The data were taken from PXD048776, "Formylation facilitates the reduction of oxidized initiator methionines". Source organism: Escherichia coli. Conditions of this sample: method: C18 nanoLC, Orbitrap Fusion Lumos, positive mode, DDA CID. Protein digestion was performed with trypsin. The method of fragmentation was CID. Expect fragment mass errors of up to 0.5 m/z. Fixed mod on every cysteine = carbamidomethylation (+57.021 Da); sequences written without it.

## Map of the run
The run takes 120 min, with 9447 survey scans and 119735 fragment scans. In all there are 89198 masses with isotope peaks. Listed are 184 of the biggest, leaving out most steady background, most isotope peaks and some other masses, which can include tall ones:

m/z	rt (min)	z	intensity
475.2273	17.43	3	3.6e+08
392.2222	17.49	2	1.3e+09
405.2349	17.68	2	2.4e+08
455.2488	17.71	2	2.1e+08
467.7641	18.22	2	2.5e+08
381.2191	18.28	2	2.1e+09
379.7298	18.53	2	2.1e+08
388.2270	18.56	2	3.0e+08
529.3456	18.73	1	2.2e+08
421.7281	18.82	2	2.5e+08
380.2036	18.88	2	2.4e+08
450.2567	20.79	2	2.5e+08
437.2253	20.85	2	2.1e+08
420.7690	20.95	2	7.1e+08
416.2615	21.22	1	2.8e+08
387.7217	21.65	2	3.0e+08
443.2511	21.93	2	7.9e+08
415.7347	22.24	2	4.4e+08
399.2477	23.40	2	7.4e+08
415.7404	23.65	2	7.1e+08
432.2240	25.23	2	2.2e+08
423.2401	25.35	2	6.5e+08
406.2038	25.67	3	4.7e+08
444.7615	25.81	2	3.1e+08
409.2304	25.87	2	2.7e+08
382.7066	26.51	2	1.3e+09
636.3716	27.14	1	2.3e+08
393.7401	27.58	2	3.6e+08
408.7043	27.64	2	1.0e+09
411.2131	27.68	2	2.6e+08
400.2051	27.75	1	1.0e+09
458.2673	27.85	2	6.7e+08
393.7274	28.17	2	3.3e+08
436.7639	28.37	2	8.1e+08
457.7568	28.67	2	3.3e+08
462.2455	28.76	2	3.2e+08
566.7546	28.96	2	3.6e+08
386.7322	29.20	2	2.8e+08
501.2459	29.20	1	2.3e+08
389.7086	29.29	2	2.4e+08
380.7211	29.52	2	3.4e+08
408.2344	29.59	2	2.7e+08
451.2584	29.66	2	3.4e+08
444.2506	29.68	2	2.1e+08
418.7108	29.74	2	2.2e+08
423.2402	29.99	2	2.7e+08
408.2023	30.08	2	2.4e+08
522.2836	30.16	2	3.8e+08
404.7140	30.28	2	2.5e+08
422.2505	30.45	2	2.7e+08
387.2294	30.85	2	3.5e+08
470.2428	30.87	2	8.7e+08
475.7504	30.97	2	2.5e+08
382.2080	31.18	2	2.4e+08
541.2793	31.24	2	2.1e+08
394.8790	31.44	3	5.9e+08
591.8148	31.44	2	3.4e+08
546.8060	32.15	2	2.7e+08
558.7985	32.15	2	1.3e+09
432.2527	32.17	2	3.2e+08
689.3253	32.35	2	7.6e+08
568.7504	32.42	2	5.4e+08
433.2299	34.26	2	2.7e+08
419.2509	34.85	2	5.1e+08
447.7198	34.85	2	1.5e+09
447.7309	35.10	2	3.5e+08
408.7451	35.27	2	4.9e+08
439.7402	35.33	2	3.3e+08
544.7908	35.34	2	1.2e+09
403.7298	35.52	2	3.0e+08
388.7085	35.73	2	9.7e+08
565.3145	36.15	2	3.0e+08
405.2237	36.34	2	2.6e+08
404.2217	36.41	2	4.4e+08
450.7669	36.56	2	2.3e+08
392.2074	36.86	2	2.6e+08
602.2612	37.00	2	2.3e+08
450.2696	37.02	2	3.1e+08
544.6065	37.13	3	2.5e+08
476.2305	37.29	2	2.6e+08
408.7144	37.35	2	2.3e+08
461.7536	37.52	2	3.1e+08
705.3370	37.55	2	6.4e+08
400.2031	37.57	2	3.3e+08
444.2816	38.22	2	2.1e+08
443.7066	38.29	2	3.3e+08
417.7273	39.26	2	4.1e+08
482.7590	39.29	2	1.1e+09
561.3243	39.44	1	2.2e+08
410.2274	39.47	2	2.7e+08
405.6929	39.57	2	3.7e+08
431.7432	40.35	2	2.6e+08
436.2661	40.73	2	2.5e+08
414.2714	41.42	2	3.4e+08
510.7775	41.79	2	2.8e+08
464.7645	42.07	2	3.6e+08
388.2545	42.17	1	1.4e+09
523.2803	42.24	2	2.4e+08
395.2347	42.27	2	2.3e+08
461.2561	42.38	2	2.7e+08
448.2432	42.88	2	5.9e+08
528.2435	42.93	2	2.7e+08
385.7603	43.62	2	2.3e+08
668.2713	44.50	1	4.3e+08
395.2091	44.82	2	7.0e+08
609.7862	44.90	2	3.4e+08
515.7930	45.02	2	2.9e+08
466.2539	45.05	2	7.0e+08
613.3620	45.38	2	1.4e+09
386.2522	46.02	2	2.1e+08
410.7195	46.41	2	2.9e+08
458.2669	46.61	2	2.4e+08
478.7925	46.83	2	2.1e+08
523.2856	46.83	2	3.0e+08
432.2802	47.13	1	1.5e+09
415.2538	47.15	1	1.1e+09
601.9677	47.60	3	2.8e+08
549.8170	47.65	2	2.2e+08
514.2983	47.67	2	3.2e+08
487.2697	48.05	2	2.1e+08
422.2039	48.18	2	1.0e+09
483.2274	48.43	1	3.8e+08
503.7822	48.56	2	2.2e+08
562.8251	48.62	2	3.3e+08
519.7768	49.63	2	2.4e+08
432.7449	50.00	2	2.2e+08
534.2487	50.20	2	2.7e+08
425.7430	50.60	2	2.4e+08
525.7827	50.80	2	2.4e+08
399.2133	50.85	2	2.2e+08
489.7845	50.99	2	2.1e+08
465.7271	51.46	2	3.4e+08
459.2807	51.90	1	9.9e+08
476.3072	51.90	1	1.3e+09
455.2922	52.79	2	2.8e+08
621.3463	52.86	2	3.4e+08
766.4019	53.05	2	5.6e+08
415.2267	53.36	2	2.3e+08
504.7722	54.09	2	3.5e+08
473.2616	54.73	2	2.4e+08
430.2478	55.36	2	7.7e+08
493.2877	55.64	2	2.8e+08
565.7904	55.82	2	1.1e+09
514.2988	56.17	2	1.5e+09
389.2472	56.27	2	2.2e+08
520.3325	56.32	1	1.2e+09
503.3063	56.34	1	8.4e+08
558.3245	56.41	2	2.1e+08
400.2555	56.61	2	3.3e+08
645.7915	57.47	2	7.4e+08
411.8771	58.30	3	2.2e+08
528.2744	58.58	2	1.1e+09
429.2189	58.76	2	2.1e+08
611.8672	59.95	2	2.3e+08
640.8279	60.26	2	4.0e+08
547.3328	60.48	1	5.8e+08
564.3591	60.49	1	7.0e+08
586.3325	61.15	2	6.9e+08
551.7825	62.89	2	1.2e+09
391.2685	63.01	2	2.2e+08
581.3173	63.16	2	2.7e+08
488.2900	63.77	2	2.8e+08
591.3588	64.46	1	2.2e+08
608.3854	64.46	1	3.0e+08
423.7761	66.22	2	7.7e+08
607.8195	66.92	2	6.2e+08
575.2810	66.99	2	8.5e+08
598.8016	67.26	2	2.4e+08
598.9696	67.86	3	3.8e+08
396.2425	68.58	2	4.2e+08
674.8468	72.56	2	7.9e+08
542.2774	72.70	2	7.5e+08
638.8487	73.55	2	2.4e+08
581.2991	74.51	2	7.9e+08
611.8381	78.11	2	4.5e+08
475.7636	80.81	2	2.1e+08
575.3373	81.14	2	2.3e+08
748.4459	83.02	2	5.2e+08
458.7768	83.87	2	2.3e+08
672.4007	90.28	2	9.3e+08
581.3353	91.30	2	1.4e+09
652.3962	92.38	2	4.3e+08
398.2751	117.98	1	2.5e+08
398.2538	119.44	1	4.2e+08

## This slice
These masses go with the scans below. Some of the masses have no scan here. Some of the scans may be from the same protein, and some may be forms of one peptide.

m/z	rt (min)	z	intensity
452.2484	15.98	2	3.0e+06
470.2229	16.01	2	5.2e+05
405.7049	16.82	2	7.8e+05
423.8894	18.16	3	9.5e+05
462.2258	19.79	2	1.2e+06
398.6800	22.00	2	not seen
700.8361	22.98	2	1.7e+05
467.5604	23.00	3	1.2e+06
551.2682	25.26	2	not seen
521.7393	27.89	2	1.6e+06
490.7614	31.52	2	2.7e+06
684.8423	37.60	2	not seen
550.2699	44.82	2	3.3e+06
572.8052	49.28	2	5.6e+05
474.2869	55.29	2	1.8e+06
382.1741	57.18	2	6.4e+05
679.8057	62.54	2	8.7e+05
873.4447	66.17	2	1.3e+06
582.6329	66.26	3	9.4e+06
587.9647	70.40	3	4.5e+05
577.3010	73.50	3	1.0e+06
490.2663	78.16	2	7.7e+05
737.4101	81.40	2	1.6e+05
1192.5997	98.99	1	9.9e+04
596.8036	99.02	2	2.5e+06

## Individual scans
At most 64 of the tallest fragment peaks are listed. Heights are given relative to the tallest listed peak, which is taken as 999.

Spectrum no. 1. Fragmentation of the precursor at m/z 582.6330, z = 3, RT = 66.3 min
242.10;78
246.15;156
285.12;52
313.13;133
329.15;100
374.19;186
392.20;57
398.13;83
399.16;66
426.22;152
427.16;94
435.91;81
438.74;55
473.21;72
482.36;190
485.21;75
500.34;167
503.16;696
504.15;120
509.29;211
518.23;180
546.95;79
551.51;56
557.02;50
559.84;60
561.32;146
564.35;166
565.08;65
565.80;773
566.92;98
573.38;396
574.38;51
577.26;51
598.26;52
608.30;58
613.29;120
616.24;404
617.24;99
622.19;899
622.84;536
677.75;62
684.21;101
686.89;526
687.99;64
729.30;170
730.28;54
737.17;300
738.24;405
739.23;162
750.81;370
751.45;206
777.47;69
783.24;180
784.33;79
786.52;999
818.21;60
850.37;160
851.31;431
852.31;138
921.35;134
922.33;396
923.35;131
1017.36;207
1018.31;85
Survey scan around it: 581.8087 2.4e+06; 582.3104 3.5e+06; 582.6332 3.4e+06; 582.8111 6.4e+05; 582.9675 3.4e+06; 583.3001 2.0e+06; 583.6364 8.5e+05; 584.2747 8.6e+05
Peak labels: 246.15 [y2] | 374.19 [y3] | 503.16 [y4] | 616.24 [y5] | 729.30 [y6] | 438.74 [y7++] | 482.36 [y8++] | 684.21 [b6] | 783.24 [b7] | 392.20 [b7++] | 435.91 [b8++] | 1017.36 [b9] | 509.29 [b9++] | 565.80 [b10++] | 622.19 [b11++] | 686.89 [b12++] | 750.81 [b13++] | 786.52 [b14++] | 485.21 [y4-H2O] | 598.26 [y5-H2O] | 473.21 [y8-H2O++] | 500.34 [b9-H2O++] | 677.75 [b12-H2O++] | 777.47 [b14-H2O++] | 613.29 [b5 or b11-H2O++] | 504.15 [y4 13C] | 617.24 [y5 13C] | 730.28 [y6 13C] | 784.33 [b7 13C] | 1018.31 [b9 13C]
Peptide matches:
1. RPETEAVSM[+15.9949]LLEQAR (confidence 99%)

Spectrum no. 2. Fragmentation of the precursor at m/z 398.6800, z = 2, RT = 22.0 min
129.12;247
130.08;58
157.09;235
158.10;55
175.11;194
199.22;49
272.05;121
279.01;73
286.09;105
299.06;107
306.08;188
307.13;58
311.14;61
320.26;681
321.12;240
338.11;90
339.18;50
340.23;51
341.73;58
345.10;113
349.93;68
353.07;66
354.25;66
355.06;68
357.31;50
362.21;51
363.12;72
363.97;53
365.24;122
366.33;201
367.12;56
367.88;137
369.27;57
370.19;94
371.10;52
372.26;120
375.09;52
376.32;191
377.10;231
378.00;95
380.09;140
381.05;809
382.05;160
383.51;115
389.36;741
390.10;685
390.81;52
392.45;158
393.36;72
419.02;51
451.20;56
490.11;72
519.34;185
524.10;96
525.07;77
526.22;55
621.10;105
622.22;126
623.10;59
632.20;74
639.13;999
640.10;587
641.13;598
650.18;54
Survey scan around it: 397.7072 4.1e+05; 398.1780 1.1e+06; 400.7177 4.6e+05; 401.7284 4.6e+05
Peak labels: 175.11 [y1] | 306.08 [y2] | 377.10 [y3] | 524.10 [y4] | 639.13 [y5] | 320.26 [y5++] | 272.05 [b3] | 419.02 [b4] | 490.11 [b5] | 621.10 [b6] | 622.22 [y5-NH3] | 129.12 [a2] | 157.09 [b2 or y1-H2O] | 389.36 [p-H2O++] | 390.10 [p-NH3++] | 623.10 [y5-NH3 13C]
Peptide matches:
1. GVDM[+15.9949]AMR as its M+1 isotope (confidence 98%)

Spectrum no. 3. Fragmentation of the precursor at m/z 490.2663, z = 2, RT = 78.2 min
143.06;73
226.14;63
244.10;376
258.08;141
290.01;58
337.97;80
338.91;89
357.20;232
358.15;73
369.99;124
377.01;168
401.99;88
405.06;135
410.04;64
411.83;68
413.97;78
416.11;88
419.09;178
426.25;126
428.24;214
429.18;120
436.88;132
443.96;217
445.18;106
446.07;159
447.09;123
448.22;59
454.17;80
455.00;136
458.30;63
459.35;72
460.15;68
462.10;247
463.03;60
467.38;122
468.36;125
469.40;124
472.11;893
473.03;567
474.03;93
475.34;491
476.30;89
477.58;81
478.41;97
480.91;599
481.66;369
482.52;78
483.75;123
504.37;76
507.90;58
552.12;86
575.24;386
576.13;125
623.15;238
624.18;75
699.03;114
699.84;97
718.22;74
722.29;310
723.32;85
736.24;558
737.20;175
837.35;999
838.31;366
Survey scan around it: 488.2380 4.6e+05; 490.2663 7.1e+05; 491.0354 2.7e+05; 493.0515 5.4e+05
Peak labels: 244.10 [y2] | 357.20 [y3] | 428.24 [y4] | 575.24 [y5] | 722.29 [y6] | 837.35 [y7] | 419.09 [y7++] | 143.06 [b2] | 258.08 [b3] | 405.06 [b4] | 552.12 [b5] | 623.15 [b6] | 736.24 [b7] | 226.14 [y2-H2O] | 718.22 [b7-H2O] | 480.91 [p-H2O++] | 358.15 [y3 13C] | 576.13 [y5 13C] | 624.18 [b6 13C] | 723.32 [y6 13C] | 737.20 [b7 13C] | 838.31 [y7 13C]
Peptide matches:
1. AADFFALPK (confidence 99%)

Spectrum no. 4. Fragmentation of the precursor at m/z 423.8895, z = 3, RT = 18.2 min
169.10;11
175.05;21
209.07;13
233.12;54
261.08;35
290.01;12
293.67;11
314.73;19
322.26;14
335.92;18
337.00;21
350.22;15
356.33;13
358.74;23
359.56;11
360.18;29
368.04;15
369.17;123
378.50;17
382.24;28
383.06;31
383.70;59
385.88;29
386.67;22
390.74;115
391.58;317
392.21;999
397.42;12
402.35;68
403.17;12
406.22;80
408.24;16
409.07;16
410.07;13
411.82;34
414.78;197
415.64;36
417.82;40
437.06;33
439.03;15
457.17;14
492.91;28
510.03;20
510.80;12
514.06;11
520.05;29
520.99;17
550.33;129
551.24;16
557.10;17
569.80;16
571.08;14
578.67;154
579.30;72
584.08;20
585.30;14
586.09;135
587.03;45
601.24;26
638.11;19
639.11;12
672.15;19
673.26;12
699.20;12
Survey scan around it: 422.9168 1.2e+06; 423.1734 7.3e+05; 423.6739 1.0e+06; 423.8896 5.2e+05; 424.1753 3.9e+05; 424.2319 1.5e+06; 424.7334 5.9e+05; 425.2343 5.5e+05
Peak labels: none made
Peptide matches: unidentified

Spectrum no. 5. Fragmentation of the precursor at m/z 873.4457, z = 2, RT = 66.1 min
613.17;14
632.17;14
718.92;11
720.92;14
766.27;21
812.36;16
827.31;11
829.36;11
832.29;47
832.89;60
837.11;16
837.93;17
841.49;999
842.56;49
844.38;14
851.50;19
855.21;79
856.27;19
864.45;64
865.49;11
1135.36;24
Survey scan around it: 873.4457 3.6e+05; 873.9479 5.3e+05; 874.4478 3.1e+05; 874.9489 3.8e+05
Peak labels: 766.27 [b7-NH3] | 864.45 [p-H2O++]
Peptide matches:
1. RPETEAVSM[+15.9949]LLEQAR (confidence 60%)

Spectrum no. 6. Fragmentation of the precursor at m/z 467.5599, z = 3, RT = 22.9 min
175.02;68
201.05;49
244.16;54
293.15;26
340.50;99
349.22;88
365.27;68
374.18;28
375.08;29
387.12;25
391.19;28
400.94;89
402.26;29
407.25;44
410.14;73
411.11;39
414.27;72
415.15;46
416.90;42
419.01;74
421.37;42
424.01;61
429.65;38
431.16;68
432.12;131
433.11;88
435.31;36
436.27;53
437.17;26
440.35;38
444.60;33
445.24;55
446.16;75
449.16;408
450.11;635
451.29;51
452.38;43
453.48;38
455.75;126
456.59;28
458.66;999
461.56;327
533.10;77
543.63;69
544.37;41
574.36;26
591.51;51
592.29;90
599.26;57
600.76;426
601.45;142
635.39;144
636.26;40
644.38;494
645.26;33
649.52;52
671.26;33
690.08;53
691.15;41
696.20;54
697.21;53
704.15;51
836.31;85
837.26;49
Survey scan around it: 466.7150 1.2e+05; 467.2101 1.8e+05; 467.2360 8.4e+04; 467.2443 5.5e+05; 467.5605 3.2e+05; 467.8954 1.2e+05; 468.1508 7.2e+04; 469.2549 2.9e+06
Peak labels: 175.02 [y1] | 349.22 [y6++] | 458.66 [y7++] | 600.76 [y10++] | 400.94 [y10+++] | 644.38 [y11++] | 201.05 [b2] | 704.15 [b6] | 635.39 [y11-H2O++] | 340.50 [y6-H2O++ or y6-NH3++] | 461.56 [p-H2O+++]
Peptide matches:
1. ISNGNW[+31.9898]QSHIGR (confidence 75%)

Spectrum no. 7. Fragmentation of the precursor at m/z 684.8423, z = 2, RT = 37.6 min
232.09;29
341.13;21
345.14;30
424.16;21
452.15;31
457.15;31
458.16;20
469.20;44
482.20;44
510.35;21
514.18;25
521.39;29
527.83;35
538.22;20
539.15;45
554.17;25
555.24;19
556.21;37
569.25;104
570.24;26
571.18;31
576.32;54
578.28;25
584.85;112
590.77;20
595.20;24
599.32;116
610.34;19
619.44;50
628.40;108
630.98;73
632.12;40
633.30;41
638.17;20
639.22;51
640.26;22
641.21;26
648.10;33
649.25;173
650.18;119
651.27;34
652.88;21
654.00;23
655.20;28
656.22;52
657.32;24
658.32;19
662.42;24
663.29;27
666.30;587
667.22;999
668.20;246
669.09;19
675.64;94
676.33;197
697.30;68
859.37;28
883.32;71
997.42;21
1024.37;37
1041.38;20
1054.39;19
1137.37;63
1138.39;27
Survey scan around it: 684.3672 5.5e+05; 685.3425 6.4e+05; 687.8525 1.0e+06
Peak labels: 232.09 [y2] | 345.14 [y3] | 482.20 [y4] | 569.25 [y5] | 697.30 [y6] | 883.32 [y7] | 997.42 [y8] | 527.83 [y9++] | 584.85 [y10++] | 628.40 [y11++] | 1024.37 [b9] | 469.20 [b5-NH3] | 655.20 [b6-NH3] | 859.37 [a8] | 675.64 [p-H2O++] | 570.24 [y5 13C]
Peptide matches:
1. ISNGNWQSHIGR (confidence 99%)

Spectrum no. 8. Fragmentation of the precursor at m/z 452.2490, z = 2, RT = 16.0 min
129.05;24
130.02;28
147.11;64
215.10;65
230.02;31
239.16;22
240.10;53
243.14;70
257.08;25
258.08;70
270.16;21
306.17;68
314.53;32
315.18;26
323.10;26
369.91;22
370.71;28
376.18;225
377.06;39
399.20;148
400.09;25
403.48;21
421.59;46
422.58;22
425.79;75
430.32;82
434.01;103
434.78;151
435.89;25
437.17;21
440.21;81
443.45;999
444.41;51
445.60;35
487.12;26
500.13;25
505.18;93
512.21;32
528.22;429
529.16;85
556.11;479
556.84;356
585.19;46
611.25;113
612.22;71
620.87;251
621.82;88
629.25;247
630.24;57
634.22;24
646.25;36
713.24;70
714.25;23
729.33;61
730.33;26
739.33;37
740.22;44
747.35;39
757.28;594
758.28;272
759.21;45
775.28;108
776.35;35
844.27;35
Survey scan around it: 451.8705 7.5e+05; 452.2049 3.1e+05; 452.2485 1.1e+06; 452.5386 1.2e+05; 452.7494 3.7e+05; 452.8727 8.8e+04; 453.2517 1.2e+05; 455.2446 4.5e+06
Peak labels: 147.11 [y1] | 376.18 [y3] | 505.18 [y4] | 634.22 [y5] | 747.35 [y6] | 270.16 [b2] | 399.20 [b3] | 528.22 [b4] | 629.25 [b5] | 757.28 [b6] | 130.02 [y1-NH3] | 257.08 [y2-H2O] | 258.08 [y2-NH3] | 487.12 [y4-H2O] | 611.25 [b5-H2O] | 739.33 [b6-H2O] | 740.22 [b6-NH3] | 443.45 [p-H2O++] | 377.06 [y3 13C] | 400.09 [b3 13C] | 529.16 [b4 13C] | 630.24 [b5 13C] | 758.28 [b6 13C]
Peptide matches:
1. RIEETQK (confidence 99%)

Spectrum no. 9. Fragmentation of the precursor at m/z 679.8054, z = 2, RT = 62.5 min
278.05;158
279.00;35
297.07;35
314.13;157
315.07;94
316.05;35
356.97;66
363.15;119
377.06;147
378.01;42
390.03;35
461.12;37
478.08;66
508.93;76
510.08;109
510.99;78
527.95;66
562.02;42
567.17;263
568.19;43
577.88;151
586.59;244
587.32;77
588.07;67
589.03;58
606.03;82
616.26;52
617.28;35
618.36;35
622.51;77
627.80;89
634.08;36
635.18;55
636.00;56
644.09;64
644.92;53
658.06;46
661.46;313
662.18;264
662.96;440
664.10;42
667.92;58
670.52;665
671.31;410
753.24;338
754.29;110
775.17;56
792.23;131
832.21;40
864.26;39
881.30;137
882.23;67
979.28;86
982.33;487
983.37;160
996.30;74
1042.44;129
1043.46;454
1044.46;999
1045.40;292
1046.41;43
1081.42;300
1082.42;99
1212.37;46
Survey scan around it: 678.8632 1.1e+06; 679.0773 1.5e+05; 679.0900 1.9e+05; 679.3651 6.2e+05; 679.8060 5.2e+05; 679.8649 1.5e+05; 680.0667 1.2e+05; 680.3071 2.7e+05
Peak labels: 363.15 [y3] | 510.08 [y4] | 567.17 [y5] | 753.24 [y6] | 881.30 [y7] | 982.33 [y8] | 1081.42 [y9] | 278.05 [b2] | 377.06 [b3] | 478.08 [b4] | 606.03 [b5] | 792.23 [b6] | 996.30 [b8] | 1212.37 [b10] | 864.26 [y7-NH3] | 461.12 [b4-NH3] | 588.07 [b5-H2O] | 775.17 [b6-NH3] | 832.21 [b7-NH3] | 979.28 [b8-NH3] | 670.52 [p-H2O++] | 378.01 [b3 13C] | 568.19 [y5 13C] | 754.29 [y6 13C] | 882.23 [y7 13C] | 983.37 [y8 13C] | 1082.42 [y9 13C]
Peptide matches:
1. NM[+31.9898]VTQWGFSEK (confidence 90%)

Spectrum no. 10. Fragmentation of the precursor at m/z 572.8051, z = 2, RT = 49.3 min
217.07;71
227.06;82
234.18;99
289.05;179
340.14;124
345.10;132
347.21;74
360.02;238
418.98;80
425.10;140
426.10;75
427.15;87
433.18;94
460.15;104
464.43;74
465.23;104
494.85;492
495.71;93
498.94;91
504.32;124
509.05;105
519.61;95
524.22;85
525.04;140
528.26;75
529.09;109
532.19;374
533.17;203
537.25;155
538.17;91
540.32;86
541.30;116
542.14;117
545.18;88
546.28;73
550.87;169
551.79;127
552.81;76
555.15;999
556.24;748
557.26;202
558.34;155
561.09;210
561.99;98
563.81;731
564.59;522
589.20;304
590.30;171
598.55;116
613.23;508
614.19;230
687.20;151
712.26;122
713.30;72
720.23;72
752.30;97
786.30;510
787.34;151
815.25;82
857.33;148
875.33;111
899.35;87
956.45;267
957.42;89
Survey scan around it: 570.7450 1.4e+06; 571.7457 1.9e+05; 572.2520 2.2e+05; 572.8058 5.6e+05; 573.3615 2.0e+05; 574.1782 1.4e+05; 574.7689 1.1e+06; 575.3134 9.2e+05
Peak labels: 556.24 [y6] | 613.23 [y7] | 712.26 [y8] | 875.33 [y9] | 494.85 [y10++] | 433.18 [b4] | 532.19 [b5] | 589.20 [b6] | 345.10 [y4-NH3] | 857.33 [y9-H2O] | 563.81 [p-H2O++] | 557.26 [y6 13C] | 614.19 [y7 13C] | 713.30 [y8 13C]
Peptide matches:
1. GVLM[+31.9898]VGPPGTGK (confidence 40%)

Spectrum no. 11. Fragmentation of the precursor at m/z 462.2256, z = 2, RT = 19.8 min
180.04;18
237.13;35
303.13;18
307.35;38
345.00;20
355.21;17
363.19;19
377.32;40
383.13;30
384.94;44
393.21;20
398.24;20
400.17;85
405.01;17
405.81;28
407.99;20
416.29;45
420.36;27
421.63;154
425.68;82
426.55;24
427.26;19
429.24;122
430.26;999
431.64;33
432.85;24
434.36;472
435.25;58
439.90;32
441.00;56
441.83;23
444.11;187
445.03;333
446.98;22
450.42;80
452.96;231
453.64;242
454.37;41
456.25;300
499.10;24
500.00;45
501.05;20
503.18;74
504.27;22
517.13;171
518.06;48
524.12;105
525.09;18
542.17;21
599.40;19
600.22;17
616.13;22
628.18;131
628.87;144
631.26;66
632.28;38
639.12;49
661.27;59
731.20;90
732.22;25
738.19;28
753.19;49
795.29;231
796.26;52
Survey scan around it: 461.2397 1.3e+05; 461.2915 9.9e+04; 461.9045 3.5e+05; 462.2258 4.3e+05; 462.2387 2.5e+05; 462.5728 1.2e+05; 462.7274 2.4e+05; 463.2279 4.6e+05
Peak labels: 377.32 [y3] | 524.12 [y4] | 639.12 [y5] | 738.19 [y6] | 795.29 [y7] | 400.17 [b4] | 383.13 [b4-NH3] | 731.20 [b7-H2O] | 452.96 [p-H2O++] | 525.09 [y4 13C] | 796.26 [y7 13C]
Peptide matches:
1. KGVDM[+15.9949]AMR (confidence 70%)
2. KGVDMAM[+15.9949]R (confidence 30%)

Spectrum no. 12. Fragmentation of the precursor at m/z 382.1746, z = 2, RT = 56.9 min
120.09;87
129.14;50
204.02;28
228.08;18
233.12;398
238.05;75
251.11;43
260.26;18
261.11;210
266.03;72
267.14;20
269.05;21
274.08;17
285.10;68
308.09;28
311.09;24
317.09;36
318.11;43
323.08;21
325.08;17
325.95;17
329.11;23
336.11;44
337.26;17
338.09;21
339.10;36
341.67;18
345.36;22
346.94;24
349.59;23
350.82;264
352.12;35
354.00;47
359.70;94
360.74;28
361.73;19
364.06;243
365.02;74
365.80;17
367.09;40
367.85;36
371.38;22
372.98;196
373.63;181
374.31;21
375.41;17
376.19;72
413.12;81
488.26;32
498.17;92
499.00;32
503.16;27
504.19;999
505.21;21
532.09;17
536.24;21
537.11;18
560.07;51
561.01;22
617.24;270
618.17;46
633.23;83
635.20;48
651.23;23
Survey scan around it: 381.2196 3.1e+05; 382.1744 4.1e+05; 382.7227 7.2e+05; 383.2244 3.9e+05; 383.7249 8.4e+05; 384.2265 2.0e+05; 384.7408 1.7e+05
Peak labels: 204.02 [y2] | 261.11 [y3] | 504.19 [y6] | 635.20 [y7] | 503.16 [b5] | 560.07 [b6] | 617.24 [b7] | 372.98 [p-H2O++] | 505.21 [y6 13C] | 561.01 [b6 13C]
Peptide matches:
1. QMQ[+0.9840]GGGGK (confidence 90%)

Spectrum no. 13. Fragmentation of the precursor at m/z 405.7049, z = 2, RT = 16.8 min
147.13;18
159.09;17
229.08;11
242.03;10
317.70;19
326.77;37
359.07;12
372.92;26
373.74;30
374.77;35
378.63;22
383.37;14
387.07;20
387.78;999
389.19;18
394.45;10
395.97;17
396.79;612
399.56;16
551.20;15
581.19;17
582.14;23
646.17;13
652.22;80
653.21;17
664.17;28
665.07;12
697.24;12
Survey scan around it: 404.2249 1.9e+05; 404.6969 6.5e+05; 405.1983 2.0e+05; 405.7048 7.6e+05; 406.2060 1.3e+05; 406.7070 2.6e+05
Peak labels: 652.22 [y6] | 326.77 [y6++] | 664.17 [b7] | 396.79 [p-H2O++] | 653.21 [y6 13C] | 665.07 [b7 13C]
Peptide matches:
1. GTTTM[+15.9949]GVK (confidence 90%)

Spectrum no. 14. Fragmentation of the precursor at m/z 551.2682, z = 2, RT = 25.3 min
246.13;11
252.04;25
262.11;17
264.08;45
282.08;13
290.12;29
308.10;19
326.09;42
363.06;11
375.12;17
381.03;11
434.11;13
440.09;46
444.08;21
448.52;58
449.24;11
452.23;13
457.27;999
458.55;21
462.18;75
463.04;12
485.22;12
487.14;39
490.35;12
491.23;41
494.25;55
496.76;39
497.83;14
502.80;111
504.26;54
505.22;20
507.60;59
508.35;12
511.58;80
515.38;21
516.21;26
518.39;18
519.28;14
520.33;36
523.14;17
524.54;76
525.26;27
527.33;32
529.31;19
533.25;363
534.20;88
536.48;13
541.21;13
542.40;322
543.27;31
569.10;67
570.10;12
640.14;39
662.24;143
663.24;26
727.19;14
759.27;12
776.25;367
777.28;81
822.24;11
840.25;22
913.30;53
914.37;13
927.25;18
Peak labels: 462.18 [y4] | 533.25 [y5] | 662.24 [y6] | 776.25 [y7] | 913.30 [y8] | 457.27 [y8++] | 326.09 [b3] | 440.09 [b4] | 569.10 [b5] | 640.14 [b6] | 840.25 [b8] | 444.08 [y4-H2O] | 516.21 [y5-NH3] | 542.40 [p-H2O++] | 463.04 [y4 13C] | 534.20 [y5 13C] | 570.10 [b5 13C] | 663.24 [y6 13C] | 777.28 [y7 13C] | 914.37 [y8 13C]
Peptide matches:
1. STHNEASLSR (confidence 99%)

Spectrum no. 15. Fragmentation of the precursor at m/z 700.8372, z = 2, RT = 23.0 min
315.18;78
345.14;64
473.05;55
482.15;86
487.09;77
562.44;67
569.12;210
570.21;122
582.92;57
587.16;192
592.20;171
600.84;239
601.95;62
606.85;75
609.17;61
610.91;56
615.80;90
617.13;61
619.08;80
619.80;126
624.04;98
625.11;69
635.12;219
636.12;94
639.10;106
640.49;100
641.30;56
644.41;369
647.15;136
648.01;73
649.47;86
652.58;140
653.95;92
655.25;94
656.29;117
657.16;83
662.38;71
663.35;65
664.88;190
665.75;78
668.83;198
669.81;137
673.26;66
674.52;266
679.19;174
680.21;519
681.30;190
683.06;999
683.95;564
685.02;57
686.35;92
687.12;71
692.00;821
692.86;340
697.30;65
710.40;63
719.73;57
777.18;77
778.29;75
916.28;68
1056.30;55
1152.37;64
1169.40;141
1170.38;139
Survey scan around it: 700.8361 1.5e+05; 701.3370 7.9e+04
Compared with scan 7, this peptide measures about 31.99 Da heavier. Recurring here: that scan's y3, y4, y5 and y6. Moved by the same mass, divided by the ion's charge: scan 7's b9 to 1056.30, y10++ to 600.84, y11++ to 644.41.
Peak labels: 345.14 [y3] | 482.15 [y4] | 569.12 [y5] | 697.30 [y6] | 600.84 [y10++] | 644.41 [y11++] | 315.18 [b3] | 1056.30 [b9] | 1169.40 [b10] | 686.35 [b6-H2O] | 1152.37 [b10-NH3] | 692.00 [p-H2O++]
Peptide matches:
1. ISNGNW[+31.9898]QSHIGR (confidence 85%)

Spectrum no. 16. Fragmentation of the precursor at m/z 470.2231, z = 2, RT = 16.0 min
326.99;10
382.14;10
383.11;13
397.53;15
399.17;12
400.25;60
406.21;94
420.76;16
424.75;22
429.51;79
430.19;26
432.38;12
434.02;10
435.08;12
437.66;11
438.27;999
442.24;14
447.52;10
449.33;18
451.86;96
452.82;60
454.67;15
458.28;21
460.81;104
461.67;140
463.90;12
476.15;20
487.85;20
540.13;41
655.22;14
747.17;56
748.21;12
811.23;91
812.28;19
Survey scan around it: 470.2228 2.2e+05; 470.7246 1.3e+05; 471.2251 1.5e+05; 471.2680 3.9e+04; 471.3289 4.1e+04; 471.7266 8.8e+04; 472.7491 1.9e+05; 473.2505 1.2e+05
Peak labels: 540.13 [y4] | 811.23 [y7] | 406.21 [y7++] | 400.25 [b4] | 747.17 [b7-H2O] | 812.28 [y7 13C]
Peptide matches:
1. KGVDM[+15.9949]AM[+15.9949]R (confidence 99%)

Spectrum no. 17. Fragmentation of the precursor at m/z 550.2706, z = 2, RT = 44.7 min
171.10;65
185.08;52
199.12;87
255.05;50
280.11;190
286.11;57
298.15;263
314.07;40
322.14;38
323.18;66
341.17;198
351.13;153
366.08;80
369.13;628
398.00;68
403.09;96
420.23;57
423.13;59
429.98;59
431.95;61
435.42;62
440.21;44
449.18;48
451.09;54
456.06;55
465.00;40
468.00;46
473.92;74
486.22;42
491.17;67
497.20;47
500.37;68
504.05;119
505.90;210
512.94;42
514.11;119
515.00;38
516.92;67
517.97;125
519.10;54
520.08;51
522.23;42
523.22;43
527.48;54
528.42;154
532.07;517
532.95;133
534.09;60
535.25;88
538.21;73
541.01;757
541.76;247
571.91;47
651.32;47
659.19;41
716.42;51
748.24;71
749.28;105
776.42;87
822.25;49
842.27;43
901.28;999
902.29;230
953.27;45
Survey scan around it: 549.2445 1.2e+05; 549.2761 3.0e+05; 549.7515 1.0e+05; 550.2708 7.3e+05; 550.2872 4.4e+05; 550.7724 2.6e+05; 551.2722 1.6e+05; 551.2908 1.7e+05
Peak labels: 423.13 [y3] | 651.32 [y5] | 901.28 [y7] | 199.12 [b2] | 286.11 [b3] | 449.18 [b4] | 535.25 [y4-NH3] | 171.10 [a2] | 541.01 [p-H2O++] | 902.29 [y7 13C]
Peptide matches:
1. VVSM[+31.9898]VEFEK (confidence 90%)

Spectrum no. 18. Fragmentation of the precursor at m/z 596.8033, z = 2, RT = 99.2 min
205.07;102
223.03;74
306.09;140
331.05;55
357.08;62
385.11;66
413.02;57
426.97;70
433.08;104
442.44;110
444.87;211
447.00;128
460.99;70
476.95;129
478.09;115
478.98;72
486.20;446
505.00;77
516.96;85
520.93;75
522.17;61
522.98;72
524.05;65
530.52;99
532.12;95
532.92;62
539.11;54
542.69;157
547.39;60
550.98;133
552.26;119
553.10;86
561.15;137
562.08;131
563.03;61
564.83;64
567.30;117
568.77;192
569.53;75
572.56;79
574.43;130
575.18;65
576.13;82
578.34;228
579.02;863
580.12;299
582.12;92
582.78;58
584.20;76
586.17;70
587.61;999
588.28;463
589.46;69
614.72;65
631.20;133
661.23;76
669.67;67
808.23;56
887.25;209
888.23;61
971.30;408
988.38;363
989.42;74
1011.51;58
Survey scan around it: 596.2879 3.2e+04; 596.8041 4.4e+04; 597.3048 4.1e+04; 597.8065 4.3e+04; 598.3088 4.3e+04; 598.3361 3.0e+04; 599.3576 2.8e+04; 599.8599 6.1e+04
Peak labels: 205.07 [y1] | 306.09 [y2] | 661.23 [y6] | 808.23 [y7] | 385.11 [b4] | 532.12 [b5] | 631.20 [b6] | 887.25 [b9] | 988.38 [b10] | 971.30 [b10-NH3] | 357.08 [a4] | 587.61 [p-H2O++] | 888.23 [b9 13C] | 989.42 [b10 13C]
Peptide matches:
1. SPSLFVNAATW (confidence 95%)

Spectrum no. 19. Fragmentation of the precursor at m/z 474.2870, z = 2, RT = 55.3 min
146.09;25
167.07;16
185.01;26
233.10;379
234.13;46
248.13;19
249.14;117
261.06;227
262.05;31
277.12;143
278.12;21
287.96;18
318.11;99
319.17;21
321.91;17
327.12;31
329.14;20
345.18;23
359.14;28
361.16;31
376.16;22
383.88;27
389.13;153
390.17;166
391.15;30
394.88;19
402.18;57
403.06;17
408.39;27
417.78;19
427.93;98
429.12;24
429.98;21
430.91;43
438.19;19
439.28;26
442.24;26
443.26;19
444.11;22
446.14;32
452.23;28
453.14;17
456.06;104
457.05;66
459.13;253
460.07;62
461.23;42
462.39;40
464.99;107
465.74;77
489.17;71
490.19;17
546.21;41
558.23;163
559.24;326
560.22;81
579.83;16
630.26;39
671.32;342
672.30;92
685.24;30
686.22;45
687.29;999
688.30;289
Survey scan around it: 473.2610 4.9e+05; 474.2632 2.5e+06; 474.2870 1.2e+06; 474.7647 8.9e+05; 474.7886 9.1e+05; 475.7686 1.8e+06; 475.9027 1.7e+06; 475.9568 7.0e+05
Peak labels: 345.18 [y3] | 402.18 [y4] | 459.13 [y5] | 558.23 [y6] | 671.32 [y7] | 277.12 [b2] | 390.17 [b3] | 489.17 [b4] | 546.21 [b5] | 327.12 [y3-H2O] | 442.24 [y5-NH3] | 249.14 [a2] | 391.15 [b3 13C] | 403.06 [y4 13C] | 460.07 [y5 13C] | 490.19 [b4 13C] | 672.30 [y7 13C]
Peptide matches:
1. IYLVGGAVR (confidence 99%)

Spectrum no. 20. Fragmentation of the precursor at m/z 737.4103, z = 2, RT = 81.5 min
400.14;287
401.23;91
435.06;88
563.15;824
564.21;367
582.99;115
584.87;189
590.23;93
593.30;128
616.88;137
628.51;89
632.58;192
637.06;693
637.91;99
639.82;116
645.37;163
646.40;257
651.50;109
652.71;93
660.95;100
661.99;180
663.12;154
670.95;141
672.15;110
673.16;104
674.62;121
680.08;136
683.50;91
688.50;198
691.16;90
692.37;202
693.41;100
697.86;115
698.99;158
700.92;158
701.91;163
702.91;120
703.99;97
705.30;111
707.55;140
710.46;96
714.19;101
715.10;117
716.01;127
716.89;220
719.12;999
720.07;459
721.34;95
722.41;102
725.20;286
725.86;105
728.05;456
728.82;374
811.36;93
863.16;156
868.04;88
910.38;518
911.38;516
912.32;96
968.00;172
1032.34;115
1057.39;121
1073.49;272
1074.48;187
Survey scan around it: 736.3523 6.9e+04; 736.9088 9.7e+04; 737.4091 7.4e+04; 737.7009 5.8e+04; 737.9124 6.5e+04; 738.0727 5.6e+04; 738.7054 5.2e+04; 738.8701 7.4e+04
Peak labels: none made
Peptide matches: no confident match

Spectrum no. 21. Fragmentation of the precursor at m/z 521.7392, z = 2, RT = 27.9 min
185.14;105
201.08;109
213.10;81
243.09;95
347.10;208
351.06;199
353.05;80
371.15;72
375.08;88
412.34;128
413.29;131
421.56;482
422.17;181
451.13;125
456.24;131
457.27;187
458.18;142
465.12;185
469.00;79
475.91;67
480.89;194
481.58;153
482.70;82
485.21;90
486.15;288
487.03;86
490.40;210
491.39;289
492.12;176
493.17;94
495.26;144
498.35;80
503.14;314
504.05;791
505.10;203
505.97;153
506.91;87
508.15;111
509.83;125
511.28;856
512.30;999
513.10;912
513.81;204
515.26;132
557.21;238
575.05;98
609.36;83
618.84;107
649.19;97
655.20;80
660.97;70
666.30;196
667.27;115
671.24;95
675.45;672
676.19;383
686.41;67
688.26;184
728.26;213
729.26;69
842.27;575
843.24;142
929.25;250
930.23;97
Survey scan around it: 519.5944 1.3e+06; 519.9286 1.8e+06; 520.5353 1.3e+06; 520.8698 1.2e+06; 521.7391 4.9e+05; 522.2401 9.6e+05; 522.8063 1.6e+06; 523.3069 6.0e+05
Compared with scan 7, this peptide measures about 326.21 Da lighter. Shifted by that mass, divided by the ion's charge: that scan's y5 to 243.09 (y2 here), y6 to 371.15 (y3 here), y7 to 557.21 (y4 here), y8 to 671.24 (y5 here), y10++ to 421.56 (y7++ here).
Peak labels: 243.09 [y2] | 371.15 [y3] | 557.21 [y4] | 671.24 [y5] | 728.26 [y6] | 842.27 [y7] | 421.56 [y7++] | 929.25 [y8] | 465.12 [y8++] | 201.08 [b2] | 486.15 [b5] | 353.05 [y3-H2O] | 469.00 [b5-NH3] | 655.20 [b6-NH3] | 512.30 [p-H2O++] | 487.03 [b5 13C] | 729.26 [y6 13C] | 843.24 [y7 13C] | 930.23 [y8 13C]
Peptide matches:
1. ISNGNWQSH (confidence 99%)

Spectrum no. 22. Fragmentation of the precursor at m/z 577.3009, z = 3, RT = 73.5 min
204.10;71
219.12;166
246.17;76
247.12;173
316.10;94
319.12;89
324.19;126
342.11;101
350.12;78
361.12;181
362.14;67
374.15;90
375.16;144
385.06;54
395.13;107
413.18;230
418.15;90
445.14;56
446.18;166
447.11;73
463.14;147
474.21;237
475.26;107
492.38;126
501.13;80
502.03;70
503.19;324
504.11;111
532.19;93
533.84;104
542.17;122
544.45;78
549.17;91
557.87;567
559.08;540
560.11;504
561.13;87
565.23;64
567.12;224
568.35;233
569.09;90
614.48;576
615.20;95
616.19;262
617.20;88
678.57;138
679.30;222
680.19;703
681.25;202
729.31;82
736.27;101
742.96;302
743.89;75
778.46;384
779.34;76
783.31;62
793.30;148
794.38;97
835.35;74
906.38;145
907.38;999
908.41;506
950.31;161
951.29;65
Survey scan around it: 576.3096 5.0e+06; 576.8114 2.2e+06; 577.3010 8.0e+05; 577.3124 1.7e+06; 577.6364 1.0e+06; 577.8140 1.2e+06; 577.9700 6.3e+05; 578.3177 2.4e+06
Relative to scan 1, the neutral mass is about 16.00 Da lighter. Recurring here: scan 1's b7, y2, y3, y4, y5 and y6. Shifted by that mass, divided by the ion's charge: that scan's b9++ to 501.13, b10++ to 557.87, b11++ to 614.48, b12++ to 679.30, b13++ to 742.96.
Peak labels: 246.17 [y2] | 374.15 [y3] | 503.19 [y4] | 616.19 [y5] | 729.31 [y6] | 474.21 [y8++] | 783.31 [b7] | 501.13 [b9++] | 557.87 [b10++] | 614.48 [b11++] | 679.30 [b12++] | 742.96 [b13++] | 778.46 [b14++] | 492.38 [b9-H2O++] | 504.11 [y4 13C] | 617.20 [y5 13C]
Peptide matches:
1. RPETEAVSMLLEQAR (confidence 98%)

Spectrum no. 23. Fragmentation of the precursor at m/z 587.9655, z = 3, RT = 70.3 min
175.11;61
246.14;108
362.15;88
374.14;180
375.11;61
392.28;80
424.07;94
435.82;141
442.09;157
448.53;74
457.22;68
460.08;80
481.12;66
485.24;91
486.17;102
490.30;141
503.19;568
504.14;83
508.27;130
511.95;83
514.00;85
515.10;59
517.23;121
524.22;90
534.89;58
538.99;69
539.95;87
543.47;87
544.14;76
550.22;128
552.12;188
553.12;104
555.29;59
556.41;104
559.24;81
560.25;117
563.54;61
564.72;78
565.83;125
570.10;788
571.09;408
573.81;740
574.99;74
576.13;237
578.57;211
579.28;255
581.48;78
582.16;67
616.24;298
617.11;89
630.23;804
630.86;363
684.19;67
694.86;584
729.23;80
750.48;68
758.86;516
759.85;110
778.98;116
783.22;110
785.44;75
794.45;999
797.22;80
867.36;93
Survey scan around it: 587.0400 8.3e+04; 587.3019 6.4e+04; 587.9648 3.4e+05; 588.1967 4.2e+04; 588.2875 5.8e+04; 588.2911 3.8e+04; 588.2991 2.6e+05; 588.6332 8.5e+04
Compared with scan 22, the neutral mass is about 31.99 Da heavier. Shared peaks include that scan's b7, y2, y3, y4, y5 and y6. Moved by the same mass, divided by the ion's charge: scan 22's b9++ to 517.23, b10++ to 573.81, b11++ to 630.23, b12++ to 694.86, b13++ to 758.86.
Peak labels: 175.11 [y1] | 246.14 [y2] | 374.14 [y3] | 503.19 [y4] | 616.24 [y5] | 729.23 [y6] | 490.30 [y8++] | 539.95 [y9++] | 684.19 [b6] | 783.22 [b7] | 392.28 [b7++] | 435.82 [b8++] | 517.23 [b9++] | 573.81 [b10++] | 630.23 [b11++] | 694.86 [b12++] | 758.86 [b13++] | 794.45 [b14++] | 485.24 [y4-H2O] | 486.17 [y4-NH3] | 481.12 [y8-H2O++] | 508.27 [b9-H2O++] | 564.72 [b10-H2O++] | 785.44 [b14-H2O++] | 582.16 [p-H2O+++] | 375.11 [y3 13C] | 504.14 [y4 13C] | 617.11 [y5 13C]
Peptide matches:
1. RPETEAVSM[+31.9898]LLEQAR (confidence 90%)

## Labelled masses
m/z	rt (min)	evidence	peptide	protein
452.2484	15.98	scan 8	RIEETQK	ybaB
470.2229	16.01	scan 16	KGVDM[+15.9949]AM[+15.9949]R	putA
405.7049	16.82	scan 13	GTTTM[+15.9949]GVK	putA
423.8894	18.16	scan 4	unassigned	-
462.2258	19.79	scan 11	KGVDM[+15.9949]AMR (site uncertain)	putA
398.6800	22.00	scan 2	GVDM[+15.9949]AMR as its M+1 isotope	putA
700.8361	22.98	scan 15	ISNGNW[+31.9898]QSHIGR	putA
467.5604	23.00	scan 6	ISNGNW[+31.9898]QSHIGR (uncertain)	putA, if the peptide is right
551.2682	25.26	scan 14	STHNEASLSR	putA
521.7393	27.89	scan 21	ISNGNWQSH	putA
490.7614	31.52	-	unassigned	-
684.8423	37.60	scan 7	ISNGNWQSHIGR	putA
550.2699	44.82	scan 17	VVSM[+31.9898]VEFEK	ftsH
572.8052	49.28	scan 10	GVLM[+31.9898]VGPPGTGK (only a guess)	ftsH, if the peptide is right
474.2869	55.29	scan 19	IYLVGGAVR	cca
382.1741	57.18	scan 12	QMQ[+0.9840]GGGGK	ftsH
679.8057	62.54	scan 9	NM[+31.9898]VTQWGFSEK	ftsH
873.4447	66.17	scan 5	RPETEAVSM[+15.9949]LLEQAR (uncertain)	putA, if the peptide is right
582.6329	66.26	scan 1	RPETEAVSM[+15.9949]LLEQAR	putA
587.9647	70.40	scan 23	RPETEAVSM[+31.9898]LLEQAR	putA
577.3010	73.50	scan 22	RPETEAVSMLLEQAR	putA
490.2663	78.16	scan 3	AADFFALPK	yhjC
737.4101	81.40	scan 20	unassigned	-
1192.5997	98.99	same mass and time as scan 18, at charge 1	SPSLFVNAATW	putA
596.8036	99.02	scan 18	SPSLFVNAATW	putA

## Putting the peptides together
- Scans 1, 2, 7, 11, 13, 14, 15, 16, 18, 21, 22 and 23: 8 peptides of Bifunctional protein PutA (putA, P09546). These scans cover residues 2-9, 101-115, 189-211, 221-230 and 246-253 of its 1320 residues. Scans 5 and 6 may belong here too.
- Scans 9, 12 and 17: 3 peptides of ATP-dependent zinc metalloprotease FtsH (ftsH, Q8X9L0). These scans cover residues 122-129, 379-387 and 502-512 of its 644 residues. Scan 10 may belong here too.